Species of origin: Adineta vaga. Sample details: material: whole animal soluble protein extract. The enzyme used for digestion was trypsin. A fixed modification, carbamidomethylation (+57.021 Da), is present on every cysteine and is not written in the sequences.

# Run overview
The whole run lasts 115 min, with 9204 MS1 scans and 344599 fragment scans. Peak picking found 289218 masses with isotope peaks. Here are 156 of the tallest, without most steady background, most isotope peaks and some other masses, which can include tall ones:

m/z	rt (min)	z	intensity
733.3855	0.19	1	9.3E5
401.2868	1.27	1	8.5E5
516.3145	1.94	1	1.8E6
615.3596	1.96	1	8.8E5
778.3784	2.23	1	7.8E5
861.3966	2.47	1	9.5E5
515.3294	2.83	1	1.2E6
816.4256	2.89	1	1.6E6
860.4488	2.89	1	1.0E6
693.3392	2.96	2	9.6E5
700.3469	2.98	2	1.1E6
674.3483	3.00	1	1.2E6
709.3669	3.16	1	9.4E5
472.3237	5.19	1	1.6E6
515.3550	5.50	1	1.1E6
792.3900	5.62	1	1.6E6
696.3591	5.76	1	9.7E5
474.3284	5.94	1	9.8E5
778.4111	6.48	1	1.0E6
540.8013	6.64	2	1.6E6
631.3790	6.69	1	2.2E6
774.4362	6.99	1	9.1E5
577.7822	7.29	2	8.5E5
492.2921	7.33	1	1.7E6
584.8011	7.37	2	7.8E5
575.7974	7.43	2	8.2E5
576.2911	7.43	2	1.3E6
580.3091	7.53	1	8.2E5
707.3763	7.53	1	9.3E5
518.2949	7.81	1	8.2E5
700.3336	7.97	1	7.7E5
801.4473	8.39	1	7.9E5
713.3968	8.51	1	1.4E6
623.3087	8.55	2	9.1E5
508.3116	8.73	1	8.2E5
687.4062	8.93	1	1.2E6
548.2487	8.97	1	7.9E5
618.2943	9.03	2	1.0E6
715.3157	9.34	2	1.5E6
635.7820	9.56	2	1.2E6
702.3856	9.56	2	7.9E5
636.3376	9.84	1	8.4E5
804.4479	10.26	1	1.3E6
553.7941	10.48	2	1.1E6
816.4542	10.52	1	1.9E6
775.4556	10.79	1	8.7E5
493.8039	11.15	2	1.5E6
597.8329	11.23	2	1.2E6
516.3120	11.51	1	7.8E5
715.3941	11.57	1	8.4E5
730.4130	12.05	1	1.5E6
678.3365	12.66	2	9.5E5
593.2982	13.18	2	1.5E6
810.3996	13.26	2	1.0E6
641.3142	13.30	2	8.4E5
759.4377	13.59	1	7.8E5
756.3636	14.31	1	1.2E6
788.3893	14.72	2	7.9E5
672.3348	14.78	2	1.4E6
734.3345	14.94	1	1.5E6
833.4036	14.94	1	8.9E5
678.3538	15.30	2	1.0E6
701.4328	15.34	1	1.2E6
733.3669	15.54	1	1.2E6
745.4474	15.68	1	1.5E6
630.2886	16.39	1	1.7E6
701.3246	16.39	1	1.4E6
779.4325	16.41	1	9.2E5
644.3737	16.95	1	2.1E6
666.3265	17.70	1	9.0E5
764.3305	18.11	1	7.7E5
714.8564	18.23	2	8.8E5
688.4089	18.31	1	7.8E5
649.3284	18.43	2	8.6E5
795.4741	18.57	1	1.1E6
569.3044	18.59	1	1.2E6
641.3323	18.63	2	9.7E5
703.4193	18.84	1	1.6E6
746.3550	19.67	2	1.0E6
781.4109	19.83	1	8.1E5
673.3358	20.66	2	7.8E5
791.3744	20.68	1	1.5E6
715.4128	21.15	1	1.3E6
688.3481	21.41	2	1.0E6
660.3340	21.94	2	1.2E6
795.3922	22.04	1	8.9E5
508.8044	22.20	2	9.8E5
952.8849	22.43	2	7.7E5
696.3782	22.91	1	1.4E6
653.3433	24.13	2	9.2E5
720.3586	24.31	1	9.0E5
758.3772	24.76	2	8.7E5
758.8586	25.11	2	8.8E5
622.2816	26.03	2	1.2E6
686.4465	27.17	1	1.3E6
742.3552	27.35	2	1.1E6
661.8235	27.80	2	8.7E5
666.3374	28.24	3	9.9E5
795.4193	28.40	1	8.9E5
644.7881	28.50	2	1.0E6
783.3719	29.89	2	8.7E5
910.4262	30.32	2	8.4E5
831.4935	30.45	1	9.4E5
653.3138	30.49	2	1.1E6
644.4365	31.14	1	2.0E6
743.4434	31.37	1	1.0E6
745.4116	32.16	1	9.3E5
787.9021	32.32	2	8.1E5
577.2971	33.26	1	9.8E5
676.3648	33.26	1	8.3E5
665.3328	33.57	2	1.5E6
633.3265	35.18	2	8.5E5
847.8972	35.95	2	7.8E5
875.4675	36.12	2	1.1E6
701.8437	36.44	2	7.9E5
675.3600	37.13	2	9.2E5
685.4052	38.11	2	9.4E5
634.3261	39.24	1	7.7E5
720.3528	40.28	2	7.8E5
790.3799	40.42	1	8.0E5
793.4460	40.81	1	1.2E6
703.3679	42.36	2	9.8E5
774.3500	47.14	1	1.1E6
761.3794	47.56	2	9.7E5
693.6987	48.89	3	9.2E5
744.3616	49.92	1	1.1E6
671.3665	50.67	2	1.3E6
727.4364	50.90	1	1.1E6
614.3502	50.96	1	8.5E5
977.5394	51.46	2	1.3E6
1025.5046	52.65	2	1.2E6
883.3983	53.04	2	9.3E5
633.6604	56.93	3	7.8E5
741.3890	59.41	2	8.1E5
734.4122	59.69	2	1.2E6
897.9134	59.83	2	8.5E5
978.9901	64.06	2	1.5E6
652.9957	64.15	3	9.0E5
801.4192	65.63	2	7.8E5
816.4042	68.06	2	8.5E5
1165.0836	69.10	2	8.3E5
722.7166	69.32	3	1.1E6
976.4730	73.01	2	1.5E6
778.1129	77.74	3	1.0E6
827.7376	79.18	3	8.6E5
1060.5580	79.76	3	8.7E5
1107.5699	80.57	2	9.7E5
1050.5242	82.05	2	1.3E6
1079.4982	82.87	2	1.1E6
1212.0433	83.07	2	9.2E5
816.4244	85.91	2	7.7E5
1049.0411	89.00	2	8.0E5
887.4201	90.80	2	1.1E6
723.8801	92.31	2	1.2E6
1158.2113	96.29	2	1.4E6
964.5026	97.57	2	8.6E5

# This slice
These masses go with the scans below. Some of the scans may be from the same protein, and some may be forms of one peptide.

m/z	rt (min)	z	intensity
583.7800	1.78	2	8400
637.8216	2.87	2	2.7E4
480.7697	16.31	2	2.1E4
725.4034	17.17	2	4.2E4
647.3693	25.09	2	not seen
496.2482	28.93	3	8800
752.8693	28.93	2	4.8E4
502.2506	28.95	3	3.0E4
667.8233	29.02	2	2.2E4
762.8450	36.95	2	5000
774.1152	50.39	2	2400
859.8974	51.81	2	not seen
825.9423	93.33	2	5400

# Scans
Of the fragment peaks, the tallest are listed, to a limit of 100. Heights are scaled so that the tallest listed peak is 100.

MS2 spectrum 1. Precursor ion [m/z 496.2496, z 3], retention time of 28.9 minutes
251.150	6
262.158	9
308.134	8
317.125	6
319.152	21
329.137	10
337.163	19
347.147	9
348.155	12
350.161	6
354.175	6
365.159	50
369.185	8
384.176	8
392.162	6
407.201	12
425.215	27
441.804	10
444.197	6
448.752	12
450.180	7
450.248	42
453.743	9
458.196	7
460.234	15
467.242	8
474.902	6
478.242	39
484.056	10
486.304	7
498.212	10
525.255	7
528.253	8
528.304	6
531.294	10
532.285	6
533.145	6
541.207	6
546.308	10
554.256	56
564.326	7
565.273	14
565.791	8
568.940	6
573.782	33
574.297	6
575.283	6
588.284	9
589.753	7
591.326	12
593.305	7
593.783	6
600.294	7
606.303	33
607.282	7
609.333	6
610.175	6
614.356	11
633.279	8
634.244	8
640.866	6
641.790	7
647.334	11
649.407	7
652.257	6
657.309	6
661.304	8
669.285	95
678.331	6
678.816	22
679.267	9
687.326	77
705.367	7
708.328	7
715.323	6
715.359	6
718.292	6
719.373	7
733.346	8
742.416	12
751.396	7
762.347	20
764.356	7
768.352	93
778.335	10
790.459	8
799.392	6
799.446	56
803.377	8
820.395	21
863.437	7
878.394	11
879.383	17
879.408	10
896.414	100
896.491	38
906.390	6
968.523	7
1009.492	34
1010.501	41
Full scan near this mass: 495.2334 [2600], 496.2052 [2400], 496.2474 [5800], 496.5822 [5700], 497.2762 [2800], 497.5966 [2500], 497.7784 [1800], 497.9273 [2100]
Best candidate: LGST[-18.0106]HLQVDEYSR
How sure: 50%
Close rivals: LGS[-18.0106]THLQVDEYSR (confidence 40%)
Identified fragments (best match):
425.215 → y3 +YSR
554.256 → y4 +E
669.285 → y5 +D
768.352 → y6 +V
896.414 → y7 +Q
1009.492 → y8 +L
573.782 → y9 2+ +H
687.326 → y12 2+ +GST[-18.0106]
478.242 → b5
591.326 → b6 +L
467.242 → b9 2+ +QVD
407.201 → y3-H2O
652.257 → y5-NH3
878.394 → y7-H2O
879.383 → y7-NH3
565.273 → y9-NH3 2+
678.816 → y12-NH3 2+
460.234 → b5-H2O
450.248 → a5
251.150 → int(HL)
308.134 → int(ST[-18.0106]H)
365.159 → int(GST[-18.0106]H)
1010.501 → y8 iso1

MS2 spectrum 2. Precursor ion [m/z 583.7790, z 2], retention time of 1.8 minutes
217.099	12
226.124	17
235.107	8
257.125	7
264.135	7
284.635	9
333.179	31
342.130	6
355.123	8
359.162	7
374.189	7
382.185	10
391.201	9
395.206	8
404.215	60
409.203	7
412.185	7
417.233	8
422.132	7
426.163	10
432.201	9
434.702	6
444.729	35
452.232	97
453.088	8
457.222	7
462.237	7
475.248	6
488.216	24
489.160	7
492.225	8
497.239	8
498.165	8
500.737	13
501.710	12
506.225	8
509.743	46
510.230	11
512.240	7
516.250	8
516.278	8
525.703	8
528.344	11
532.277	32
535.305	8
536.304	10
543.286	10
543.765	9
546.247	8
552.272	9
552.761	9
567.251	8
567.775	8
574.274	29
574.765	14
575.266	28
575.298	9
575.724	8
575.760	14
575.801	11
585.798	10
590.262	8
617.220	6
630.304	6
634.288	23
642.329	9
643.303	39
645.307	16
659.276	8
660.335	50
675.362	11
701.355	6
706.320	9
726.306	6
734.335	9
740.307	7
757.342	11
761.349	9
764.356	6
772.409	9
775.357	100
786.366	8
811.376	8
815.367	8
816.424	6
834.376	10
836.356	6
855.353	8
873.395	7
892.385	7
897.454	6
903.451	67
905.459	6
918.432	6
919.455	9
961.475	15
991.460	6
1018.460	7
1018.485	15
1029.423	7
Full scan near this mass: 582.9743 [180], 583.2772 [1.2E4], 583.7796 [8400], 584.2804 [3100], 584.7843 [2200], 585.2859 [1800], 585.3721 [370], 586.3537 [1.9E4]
Best candidate: unknown

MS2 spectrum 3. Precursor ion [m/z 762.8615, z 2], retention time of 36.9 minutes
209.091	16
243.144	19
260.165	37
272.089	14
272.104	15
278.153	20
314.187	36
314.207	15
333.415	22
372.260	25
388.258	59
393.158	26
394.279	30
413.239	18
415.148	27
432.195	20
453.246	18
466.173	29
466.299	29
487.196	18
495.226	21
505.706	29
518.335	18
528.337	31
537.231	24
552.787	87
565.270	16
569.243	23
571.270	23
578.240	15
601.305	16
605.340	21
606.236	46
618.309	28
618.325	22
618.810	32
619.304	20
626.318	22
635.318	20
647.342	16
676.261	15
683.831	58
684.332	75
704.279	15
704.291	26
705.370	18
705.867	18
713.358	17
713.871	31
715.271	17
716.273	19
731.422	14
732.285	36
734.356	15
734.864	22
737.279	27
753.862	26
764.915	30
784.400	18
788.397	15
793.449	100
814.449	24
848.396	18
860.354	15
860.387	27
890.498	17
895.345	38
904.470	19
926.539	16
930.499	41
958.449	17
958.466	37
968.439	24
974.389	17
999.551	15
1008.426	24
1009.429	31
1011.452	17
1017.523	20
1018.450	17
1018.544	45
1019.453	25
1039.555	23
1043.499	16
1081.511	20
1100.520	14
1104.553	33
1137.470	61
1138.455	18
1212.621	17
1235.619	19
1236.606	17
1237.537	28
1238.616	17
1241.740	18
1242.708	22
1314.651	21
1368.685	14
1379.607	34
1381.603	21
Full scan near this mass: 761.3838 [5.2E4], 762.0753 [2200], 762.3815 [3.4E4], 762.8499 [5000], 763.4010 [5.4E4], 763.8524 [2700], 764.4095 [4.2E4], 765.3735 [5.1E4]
Best candidate: GTMMSSHYLEVAAK
How sure: 98%
Identified fragments:
388.258 → y4
793.449 → y7 +YLE
930.499 → y8 +H
1017.523 → y9 +S
1104.553 → y10 +S
552.787 → y10 2+
1235.619 → y11 +M
618.309 → y11 2+
683.831 → y12 2+ +M
734.356 → y13 2+ +T
732.285 → b7
895.345 → b8 +Y
1008.426 → b9 +L
1137.470 → b10 +E
569.243 → b10 2+
272.104 → b3-H2O
704.291 → a7
753.862 → precursor-H2O 2+
413.239 → int(LEVA)
618.810 → y11 2+ iso1
684.332 → y12 2+ iso1
734.864 → y13 2+ iso1

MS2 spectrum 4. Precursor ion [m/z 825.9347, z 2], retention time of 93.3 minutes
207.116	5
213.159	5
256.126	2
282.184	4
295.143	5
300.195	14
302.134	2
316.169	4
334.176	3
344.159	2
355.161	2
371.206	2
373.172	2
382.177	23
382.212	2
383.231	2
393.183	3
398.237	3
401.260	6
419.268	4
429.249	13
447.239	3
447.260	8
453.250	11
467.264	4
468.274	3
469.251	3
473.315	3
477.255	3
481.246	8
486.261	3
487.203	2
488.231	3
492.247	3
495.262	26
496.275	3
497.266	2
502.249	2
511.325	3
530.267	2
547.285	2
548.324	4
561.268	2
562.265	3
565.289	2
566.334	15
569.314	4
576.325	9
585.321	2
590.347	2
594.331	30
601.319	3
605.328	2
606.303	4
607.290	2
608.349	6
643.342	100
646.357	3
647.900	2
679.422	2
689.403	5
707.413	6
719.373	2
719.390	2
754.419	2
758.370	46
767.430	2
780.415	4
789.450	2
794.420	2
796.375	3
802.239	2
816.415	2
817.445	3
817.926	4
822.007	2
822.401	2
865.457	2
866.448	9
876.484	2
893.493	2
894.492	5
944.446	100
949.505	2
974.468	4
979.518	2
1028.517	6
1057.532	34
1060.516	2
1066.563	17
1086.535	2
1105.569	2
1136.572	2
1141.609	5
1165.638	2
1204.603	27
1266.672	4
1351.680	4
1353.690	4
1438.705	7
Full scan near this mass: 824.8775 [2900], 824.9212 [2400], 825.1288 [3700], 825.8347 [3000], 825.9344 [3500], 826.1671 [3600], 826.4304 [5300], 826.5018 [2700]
Best candidate: IVSFFIWDPELER
How sure: 45%
Close rivals: VISFFIWDPELER (confidence 45%)
Identified fragments (best match):
643.342 → y5
758.370 → y6 +D
944.446 → y7 +W
1057.532 → y8 +I
1204.603 → y9 +F
1351.680 → y10 +F
1438.705 → y11 +S
213.159 → b2 +IV
300.195 → b3 +S
447.260 → b4 +F
594.331 → b5 +F
707.413 → b6 +I
893.493 → b7 +W
1105.569 → b9 +DP
282.184 → b3-H2O
429.249 → b4-H2O
576.325 → b5-H2O
689.403 → b6-H2O
419.268 → a4
566.334 → a5
679.422 → a6
295.143 → int(FF)
334.176 → int(VSF)
382.177 → int(SFF)
447.239 → int(FIW)
481.246 → int(VSFF)
495.262 → int(SFFI)
562.265 → int(FIWD)

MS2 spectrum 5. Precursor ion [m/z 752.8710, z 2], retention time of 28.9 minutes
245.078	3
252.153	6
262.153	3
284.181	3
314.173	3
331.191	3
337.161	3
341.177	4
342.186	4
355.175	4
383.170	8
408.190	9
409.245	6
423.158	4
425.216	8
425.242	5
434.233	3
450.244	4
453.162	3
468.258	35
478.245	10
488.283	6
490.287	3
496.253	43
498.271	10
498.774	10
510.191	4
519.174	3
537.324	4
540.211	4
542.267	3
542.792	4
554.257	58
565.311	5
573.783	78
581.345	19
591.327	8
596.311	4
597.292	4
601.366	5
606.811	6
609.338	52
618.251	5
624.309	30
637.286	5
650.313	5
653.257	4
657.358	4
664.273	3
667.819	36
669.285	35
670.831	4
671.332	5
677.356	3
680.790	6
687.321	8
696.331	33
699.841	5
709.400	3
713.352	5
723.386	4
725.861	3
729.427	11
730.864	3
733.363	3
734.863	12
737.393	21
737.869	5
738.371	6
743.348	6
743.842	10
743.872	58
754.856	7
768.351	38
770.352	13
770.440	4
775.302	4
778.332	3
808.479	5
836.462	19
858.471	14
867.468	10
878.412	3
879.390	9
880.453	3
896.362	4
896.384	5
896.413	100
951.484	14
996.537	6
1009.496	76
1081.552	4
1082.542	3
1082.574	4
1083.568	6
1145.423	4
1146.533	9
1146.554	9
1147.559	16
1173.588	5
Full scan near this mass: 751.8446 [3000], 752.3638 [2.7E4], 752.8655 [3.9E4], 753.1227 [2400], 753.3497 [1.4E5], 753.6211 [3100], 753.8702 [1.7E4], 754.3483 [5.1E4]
Best candidate: LGSTHLQVDEYSR
How sure: 99%
Identified fragments:
262.153 → y2 +SR
425.216 → y3 +Y
554.257 → y4 +E
669.285 → y5 +D
768.351 → y6 +V
896.413 → y7 +Q
1009.496 → y8 +L
1146.554 → y9 +H
573.783 → y9 2+
624.309 → y10 2+ +T
667.819 → y11 2+ +S
696.331 → y12 2+ +G
496.253 → b5
609.338 → b6 +L
737.393 → b7 +Q
836.462 → b8 +V
951.484 → b9 +D
408.190 → y3-NH3
878.412 → y7-H2O
879.390 → y7-NH3
687.321 → y12-H2O 2+
341.177 → b4-H2O
478.245 → b5-H2O
591.327 → b6-H2O
468.258 → a5
581.345 → a6
709.400 → a7
743.872 → precursor-H2O 2+
245.078 → int(DE)
383.170 → int(GSTH)

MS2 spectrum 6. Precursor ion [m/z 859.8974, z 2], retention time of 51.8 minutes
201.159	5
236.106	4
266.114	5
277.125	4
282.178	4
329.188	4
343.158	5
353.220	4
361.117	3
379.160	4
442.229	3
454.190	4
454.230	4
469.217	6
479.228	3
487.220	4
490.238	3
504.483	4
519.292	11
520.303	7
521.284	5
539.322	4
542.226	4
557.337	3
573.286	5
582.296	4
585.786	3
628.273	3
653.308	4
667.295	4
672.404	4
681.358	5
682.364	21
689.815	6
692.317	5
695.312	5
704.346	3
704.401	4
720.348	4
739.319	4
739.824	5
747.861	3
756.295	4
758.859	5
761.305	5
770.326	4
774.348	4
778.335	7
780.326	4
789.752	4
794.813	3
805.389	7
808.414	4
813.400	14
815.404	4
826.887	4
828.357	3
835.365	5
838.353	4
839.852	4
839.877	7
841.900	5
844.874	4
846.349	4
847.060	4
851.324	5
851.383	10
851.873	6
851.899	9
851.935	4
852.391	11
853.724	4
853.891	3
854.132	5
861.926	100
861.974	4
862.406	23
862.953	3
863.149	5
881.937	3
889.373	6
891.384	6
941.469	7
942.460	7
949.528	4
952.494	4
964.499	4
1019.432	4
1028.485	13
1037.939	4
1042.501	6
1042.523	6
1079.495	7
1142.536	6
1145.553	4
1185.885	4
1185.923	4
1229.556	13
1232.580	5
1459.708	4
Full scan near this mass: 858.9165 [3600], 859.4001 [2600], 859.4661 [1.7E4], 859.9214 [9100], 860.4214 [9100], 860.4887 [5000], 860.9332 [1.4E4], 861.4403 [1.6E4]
Best candidate: INDFSNSQMYMIQK
How sure: 99%
Identified fragments:
519.292 → y4
682.364 → y5 +Y
813.400 → y6 +M
941.469 → y7 +Q
1028.485 → y8 +S
1142.536 → y9 +N
1229.556 → y10 +S
343.158 → b3 +IND
490.238 → b4 +F
778.335 → b7 +SNS
761.305 → b7-NH3
889.373 → b8-NH3
1019.432 → b9-H2O
851.383 → precursor-NH3 2+

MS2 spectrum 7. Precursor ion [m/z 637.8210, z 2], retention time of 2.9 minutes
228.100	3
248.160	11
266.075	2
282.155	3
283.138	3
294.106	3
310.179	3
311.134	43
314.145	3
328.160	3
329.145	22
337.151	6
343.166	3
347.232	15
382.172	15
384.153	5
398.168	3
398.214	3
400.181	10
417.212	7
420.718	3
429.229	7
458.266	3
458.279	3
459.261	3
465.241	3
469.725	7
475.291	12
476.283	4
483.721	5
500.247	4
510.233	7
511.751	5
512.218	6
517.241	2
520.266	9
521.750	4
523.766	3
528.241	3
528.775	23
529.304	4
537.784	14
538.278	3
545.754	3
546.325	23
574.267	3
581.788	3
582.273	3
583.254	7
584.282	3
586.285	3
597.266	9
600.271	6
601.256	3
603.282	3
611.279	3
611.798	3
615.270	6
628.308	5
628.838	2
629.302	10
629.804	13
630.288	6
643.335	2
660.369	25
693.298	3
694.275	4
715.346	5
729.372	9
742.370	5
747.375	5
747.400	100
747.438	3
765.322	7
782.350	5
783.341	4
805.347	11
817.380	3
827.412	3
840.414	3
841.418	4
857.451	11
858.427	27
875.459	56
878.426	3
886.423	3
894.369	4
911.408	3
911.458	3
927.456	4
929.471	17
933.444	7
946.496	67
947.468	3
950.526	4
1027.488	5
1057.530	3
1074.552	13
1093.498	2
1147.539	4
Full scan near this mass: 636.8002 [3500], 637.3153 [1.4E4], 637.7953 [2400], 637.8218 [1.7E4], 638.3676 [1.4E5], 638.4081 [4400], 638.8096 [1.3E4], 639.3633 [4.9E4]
Best candidate: EAQAQSNAQVTK
How sure: 99%
Identified fragments:
248.160 → y2 +TK
347.232 → y3 +V
475.291 → y4 +Q
546.325 → y5 +A
660.369 → y6 +N
747.400 → y7 +S
875.459 → y8 +Q
946.496 → y9 +A
1074.552 → y10 +Q
537.784 → y10 2+
329.145 → b3 +EAQ
400.181 → b4 +A
528.241 → b5 +Q
615.270 → b6 +S
1027.488 → b10
458.266 → y4-NH3
529.304 → y5-NH3
643.335 → y6-NH3
857.451 → y8-H2O
858.427 → y8-NH3
429.229 → y8-H2O 2+
929.471 → y9-NH3
465.241 → y9-NH3 2+
1057.530 → y10-NH3
528.775 → y10-H2O 2+
311.134 → b3-H2O
382.172 → b4-H2O
510.233 → b5-H2O
597.266 → b6-H2O
782.350 → b8-H2O
500.247 → a5
629.302 → precursor-NH3 2+
314.145 → int(NAQ)
328.160 → int(QAQ)
629.804 → precursor-NH3 2+ iso1

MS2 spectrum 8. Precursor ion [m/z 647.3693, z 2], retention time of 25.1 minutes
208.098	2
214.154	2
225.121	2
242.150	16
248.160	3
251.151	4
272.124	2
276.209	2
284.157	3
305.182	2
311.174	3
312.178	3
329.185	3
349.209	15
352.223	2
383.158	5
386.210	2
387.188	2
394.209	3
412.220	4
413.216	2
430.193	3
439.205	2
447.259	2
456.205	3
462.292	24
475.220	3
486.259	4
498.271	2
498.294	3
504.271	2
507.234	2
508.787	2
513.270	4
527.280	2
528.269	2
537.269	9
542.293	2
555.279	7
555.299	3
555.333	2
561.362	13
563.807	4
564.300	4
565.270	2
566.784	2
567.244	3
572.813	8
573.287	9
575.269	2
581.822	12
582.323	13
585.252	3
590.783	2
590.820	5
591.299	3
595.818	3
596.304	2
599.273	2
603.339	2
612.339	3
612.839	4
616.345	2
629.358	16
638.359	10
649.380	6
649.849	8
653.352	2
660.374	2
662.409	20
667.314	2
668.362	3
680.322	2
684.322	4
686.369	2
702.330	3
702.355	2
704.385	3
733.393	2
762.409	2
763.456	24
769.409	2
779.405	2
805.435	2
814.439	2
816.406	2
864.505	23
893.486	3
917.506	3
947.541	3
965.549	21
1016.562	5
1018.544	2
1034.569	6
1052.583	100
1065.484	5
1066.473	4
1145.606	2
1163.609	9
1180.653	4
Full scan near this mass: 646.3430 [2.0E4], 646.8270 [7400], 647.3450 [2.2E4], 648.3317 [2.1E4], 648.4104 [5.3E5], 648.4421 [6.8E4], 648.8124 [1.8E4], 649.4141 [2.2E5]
Best candidate: LQSTTTTVITTK
How sure: 99%
Identified fragments:
248.160 → y2 +TK
349.209 → y3 +T
462.292 → y4 +I
561.362 → y5 +V
662.409 → y6 +T
763.456 → y7 +T
864.505 → y8 +T
965.549 → y9 +T
1052.583 → y10 +S
1180.653 → y11 +Q
590.820 → y11 2+
242.150 → b2 +LQ
329.185 → b3 +S
947.541 → y9-H2O
1034.569 → y10-H2O
1163.609 → y11-NH3
581.822 → y11-H2O 2+
225.121 → b2-NH3
311.174 → b3-H2O
412.220 → b4-H2O
513.270 → b5-H2O
214.154 → a2
638.359 → precursor-H2O 2+
582.323 → y11-H2O 2+ iso1

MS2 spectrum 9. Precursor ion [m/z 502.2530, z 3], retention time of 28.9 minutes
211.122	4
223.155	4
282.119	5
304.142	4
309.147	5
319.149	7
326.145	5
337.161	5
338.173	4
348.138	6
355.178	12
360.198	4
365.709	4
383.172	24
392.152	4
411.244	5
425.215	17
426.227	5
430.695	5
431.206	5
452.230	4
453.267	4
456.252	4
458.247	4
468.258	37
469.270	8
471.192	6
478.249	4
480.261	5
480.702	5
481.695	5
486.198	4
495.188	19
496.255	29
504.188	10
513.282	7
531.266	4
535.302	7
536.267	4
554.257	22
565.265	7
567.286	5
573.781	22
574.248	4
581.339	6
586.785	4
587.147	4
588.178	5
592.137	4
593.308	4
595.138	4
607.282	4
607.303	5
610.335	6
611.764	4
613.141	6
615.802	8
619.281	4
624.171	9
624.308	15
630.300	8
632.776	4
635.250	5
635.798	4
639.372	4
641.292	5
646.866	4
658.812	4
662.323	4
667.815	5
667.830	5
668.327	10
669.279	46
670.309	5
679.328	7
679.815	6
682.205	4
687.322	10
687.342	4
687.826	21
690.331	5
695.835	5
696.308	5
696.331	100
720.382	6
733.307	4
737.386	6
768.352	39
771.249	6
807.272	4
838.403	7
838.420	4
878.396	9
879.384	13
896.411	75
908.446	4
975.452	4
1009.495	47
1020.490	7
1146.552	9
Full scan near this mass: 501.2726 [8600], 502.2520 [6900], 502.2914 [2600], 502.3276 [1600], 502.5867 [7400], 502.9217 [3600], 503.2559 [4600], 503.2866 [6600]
Same neutral mass as scan 5, in a different charge state and at about the same time. Shared peaks include that scan's y6, y7, y8, y9, y9 2+, y10 2+, y11 2+ and y12 2+.
Best candidate: LGSTHLQVDEYSR
How sure: 99%
Identified fragments:
425.215 → y3 +YSR
554.257 → y4 +E
669.279 → y5 +D
768.352 → y6 +V
896.411 → y7 +Q
1009.495 → y8 +L
1146.552 → y9 +H
573.781 → y9 2+
624.308 → y10 2+ +T
667.815 → y11 2+ +S
696.331 → y12 2+ +G
496.255 → b5
878.396 → y7-H2O
879.384 → y7-NH3
565.265 → y9-NH3 2+
658.812 → y11-H2O 2+
687.322 → y12-H2O 2+
360.198 → b7-H2O 2+
468.258 → a5
326.145 → int(STH)

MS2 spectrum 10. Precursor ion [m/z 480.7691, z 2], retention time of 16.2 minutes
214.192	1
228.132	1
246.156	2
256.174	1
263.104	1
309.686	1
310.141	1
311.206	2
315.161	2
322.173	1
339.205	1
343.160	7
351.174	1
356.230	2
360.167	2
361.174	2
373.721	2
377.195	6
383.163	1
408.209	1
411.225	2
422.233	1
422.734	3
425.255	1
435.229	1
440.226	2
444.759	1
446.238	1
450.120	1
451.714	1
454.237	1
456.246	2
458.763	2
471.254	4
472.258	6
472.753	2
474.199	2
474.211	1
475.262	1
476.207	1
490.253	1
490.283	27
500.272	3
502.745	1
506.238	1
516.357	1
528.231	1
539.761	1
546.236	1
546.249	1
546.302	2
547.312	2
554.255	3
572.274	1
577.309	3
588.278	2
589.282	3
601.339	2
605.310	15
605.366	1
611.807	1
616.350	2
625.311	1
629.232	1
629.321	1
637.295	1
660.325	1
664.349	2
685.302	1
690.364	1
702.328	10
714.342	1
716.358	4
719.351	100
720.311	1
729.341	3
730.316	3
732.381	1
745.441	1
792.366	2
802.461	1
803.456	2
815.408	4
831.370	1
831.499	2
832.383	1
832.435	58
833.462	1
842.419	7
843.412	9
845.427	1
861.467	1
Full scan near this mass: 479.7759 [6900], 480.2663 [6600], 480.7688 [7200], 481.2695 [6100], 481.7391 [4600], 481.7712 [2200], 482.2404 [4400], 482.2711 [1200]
Best candidate: KINDLMAR
How sure: 99%
Identified fragments:
246.156 → y2 +AR
377.195 → y3 +M
490.283 → y4 +L
605.310 → y5 +D
719.351 → y6 +N
832.435 → y7 +I
356.230 → b3 +KIN
471.254 → b4 +D
360.167 → y3-NH3
588.278 → y5-NH3
702.328 → y6-NH3
351.174 → y6-H2O 2+
815.408 → y7-NH3
408.209 → y7-NH3 2+
339.205 → b3-NH3
214.192 → a2
472.258 → precursor-NH3 2+
228.132 → int(IN)
343.160 → int(IND)
456.246 → int(INDL)
474.199 → int(NDLM)

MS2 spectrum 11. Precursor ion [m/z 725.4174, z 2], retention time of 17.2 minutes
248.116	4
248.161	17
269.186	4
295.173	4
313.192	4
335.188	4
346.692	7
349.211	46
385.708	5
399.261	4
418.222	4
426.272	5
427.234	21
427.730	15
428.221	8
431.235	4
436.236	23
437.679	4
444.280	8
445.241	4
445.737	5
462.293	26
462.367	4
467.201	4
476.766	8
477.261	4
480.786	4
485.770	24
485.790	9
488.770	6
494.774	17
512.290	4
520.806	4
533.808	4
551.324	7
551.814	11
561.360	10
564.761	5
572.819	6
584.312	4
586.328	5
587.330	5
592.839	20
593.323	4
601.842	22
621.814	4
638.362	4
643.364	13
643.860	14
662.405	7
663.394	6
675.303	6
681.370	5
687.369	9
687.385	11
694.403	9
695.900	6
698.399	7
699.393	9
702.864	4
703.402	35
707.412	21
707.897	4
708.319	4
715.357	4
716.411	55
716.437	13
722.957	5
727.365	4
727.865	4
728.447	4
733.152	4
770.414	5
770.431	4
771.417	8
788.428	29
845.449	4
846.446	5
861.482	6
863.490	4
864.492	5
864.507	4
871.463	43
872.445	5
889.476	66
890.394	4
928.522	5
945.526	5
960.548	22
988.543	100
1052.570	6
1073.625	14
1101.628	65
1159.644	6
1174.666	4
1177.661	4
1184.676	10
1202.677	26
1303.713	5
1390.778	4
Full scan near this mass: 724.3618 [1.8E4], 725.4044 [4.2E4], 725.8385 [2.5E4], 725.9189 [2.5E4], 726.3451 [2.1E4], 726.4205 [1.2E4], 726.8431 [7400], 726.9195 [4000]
Against scan 8, the neutral mass is about 156.10 Da heavier. Recurring here: scan 8's y2, y3, y4, y5, y6 and y8.
Best candidate: RLQSTTTTVITTK
How sure: 99%
Identified fragments:
248.161 → y2 +TK
349.211 → y3 +T
462.293 → y4 +I
561.360 → y5 +V
662.405 → y6 +T
864.507 → y8 +TT
586.328 → b5
687.385 → b6 +T
788.428 → b7 +T
889.476 → b8 +T
445.241 → b8 2+
988.543 → b9 +V
494.774 → b9 2+
1101.628 → b10 +I
551.324 → b10 2+
1202.677 → b11 +T
601.842 → b11 2+
1303.713 → b12 +T
444.280 → y4-H2O
638.362 → y12-H2O 2+
335.188 → b6-H2O 2+
770.414 → b7-H2O
385.708 → b7-H2O 2+
871.463 → b8-H2O
872.445 → b8-NH3
436.236 → b8-H2O 2+
485.770 → b9-H2O 2+
1184.676 → b11-H2O
592.839 → b11-H2O 2+
593.323 → b11-NH3 2+
643.364 → b12-H2O 2+
643.860 → b12-NH3 2+
861.482 → a8
960.548 → a9
716.411 → precursor-H2O 2+

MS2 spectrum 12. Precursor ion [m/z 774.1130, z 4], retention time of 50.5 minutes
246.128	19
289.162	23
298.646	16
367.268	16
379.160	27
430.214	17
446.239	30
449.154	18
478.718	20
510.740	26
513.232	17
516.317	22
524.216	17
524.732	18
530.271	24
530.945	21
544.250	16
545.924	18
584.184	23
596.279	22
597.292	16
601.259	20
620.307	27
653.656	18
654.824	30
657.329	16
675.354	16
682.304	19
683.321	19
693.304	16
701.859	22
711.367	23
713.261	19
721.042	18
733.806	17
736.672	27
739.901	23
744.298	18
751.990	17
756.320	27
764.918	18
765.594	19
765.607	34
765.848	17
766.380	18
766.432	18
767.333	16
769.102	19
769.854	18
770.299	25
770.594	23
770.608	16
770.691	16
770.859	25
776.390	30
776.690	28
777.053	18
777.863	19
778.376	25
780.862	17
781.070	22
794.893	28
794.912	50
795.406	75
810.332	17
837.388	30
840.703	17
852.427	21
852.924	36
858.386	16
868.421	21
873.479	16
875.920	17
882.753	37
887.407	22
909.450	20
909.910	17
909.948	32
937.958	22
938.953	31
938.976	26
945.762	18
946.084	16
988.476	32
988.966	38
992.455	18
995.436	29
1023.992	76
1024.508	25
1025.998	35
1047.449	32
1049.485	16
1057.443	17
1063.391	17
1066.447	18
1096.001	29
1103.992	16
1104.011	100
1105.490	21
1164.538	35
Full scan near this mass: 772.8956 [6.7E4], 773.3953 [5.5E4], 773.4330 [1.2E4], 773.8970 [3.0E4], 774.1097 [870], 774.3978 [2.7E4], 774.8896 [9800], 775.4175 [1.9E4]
Best candidate: not identified

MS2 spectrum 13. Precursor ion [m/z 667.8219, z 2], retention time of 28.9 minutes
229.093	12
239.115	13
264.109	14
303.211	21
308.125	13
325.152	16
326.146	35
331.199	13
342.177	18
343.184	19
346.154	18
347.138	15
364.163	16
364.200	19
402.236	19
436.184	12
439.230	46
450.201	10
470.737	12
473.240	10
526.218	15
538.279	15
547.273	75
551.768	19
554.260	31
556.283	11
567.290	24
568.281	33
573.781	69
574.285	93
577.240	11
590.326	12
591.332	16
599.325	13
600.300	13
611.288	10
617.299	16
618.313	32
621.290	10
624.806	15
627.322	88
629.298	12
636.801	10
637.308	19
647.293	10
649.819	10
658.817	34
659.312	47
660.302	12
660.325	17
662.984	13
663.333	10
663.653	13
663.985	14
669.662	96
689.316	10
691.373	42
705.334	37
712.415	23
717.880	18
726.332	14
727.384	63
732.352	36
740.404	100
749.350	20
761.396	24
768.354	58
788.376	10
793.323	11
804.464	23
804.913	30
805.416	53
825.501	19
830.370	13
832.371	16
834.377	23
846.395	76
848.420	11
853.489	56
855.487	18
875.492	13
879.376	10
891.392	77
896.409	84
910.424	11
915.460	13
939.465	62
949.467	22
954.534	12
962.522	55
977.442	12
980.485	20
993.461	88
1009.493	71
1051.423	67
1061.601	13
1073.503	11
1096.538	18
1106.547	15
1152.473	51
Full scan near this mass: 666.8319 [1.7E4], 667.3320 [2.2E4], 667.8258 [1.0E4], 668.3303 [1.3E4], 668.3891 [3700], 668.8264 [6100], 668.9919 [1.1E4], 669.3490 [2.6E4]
Compared with scan 5, this peptide measures about 170.10 Da lighter. The peaks in common include that scan's y4, y6, y7, y8 and y9 2+. Moved by the same mass: that scan's b5 to 326.146 (b3 here), b6 to 439.230 (b4 here), b7 to 567.290 (b5 here).
Best candidate: STHLQVDEYSR
How sure: 99%
Identified fragments:
554.260 → y4
768.354 → y6 +VD
896.409 → y7 +Q
1009.493 → y8 +L
573.781 → y9 2+ +H
326.146 → b3 +STH
439.230 → b4 +L
567.290 → b5 +Q
910.424 → b8 +VDE
1073.503 → b9 +Y
879.376 → y7-NH3
658.817 → precursor-H2O 2+
659.312 → precursor-NH3 2+
574.285 → y9 2+ iso1

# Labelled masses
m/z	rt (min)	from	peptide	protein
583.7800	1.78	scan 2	unlabelled	-
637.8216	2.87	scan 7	EAQAQSNAQVTK	Uncharacterized protein (A0A815LT04)
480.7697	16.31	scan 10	KINDLMAR	Uncharacterized protein (A0A815LT04)
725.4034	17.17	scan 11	RLQSTTTTVITTK	Uncharacterized protein (A0A815LT04)
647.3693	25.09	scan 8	LQSTTTTVITTK	Uncharacterized protein (A0A815LT04)
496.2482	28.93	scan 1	LGST[-18.0106]HLQVDEYSR (site uncertain)	Uncharacterized protein (A0A815LT04)
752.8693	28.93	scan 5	LGSTHLQVDEYSR	Uncharacterized protein (A0A815LT04)
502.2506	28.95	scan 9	LGSTHLQVDEYSR	Uncharacterized protein (A0A815LT04)
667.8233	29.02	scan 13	STHLQVDEYSR	Uncharacterized protein (A0A815LT04)
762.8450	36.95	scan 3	GTMMSSHYLEVAAK	Transcription initiation factor TFIID subunit 2 (A0A813UH91)
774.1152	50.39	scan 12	unlabelled	-
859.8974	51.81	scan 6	INDFSNSQMYMIQK	Transcription initiation factor TFIID subunit 2 (A0A813UH91)
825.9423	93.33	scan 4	IVSFFIWDPELER (only a guess)	-

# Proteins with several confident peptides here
- Scans 1, 5, 7, 8, 9, 10, 11 and 13: 6 peptides of Uncharacterized protein (EDS130_LOCUS36954, A0A815LT04, Adineta ricciae). These scans cover residues 45-65, 166-177 and 193-205 of its 246 residues.
- Scans 3 and 6: 2 peptides of Transcription initiation factor TFIID subunit 2 (EDS130_LOCUS6244, A0A813UH91, Adineta ricciae). These scans cover residues 427-440 and 748-761 of its 1055 residues.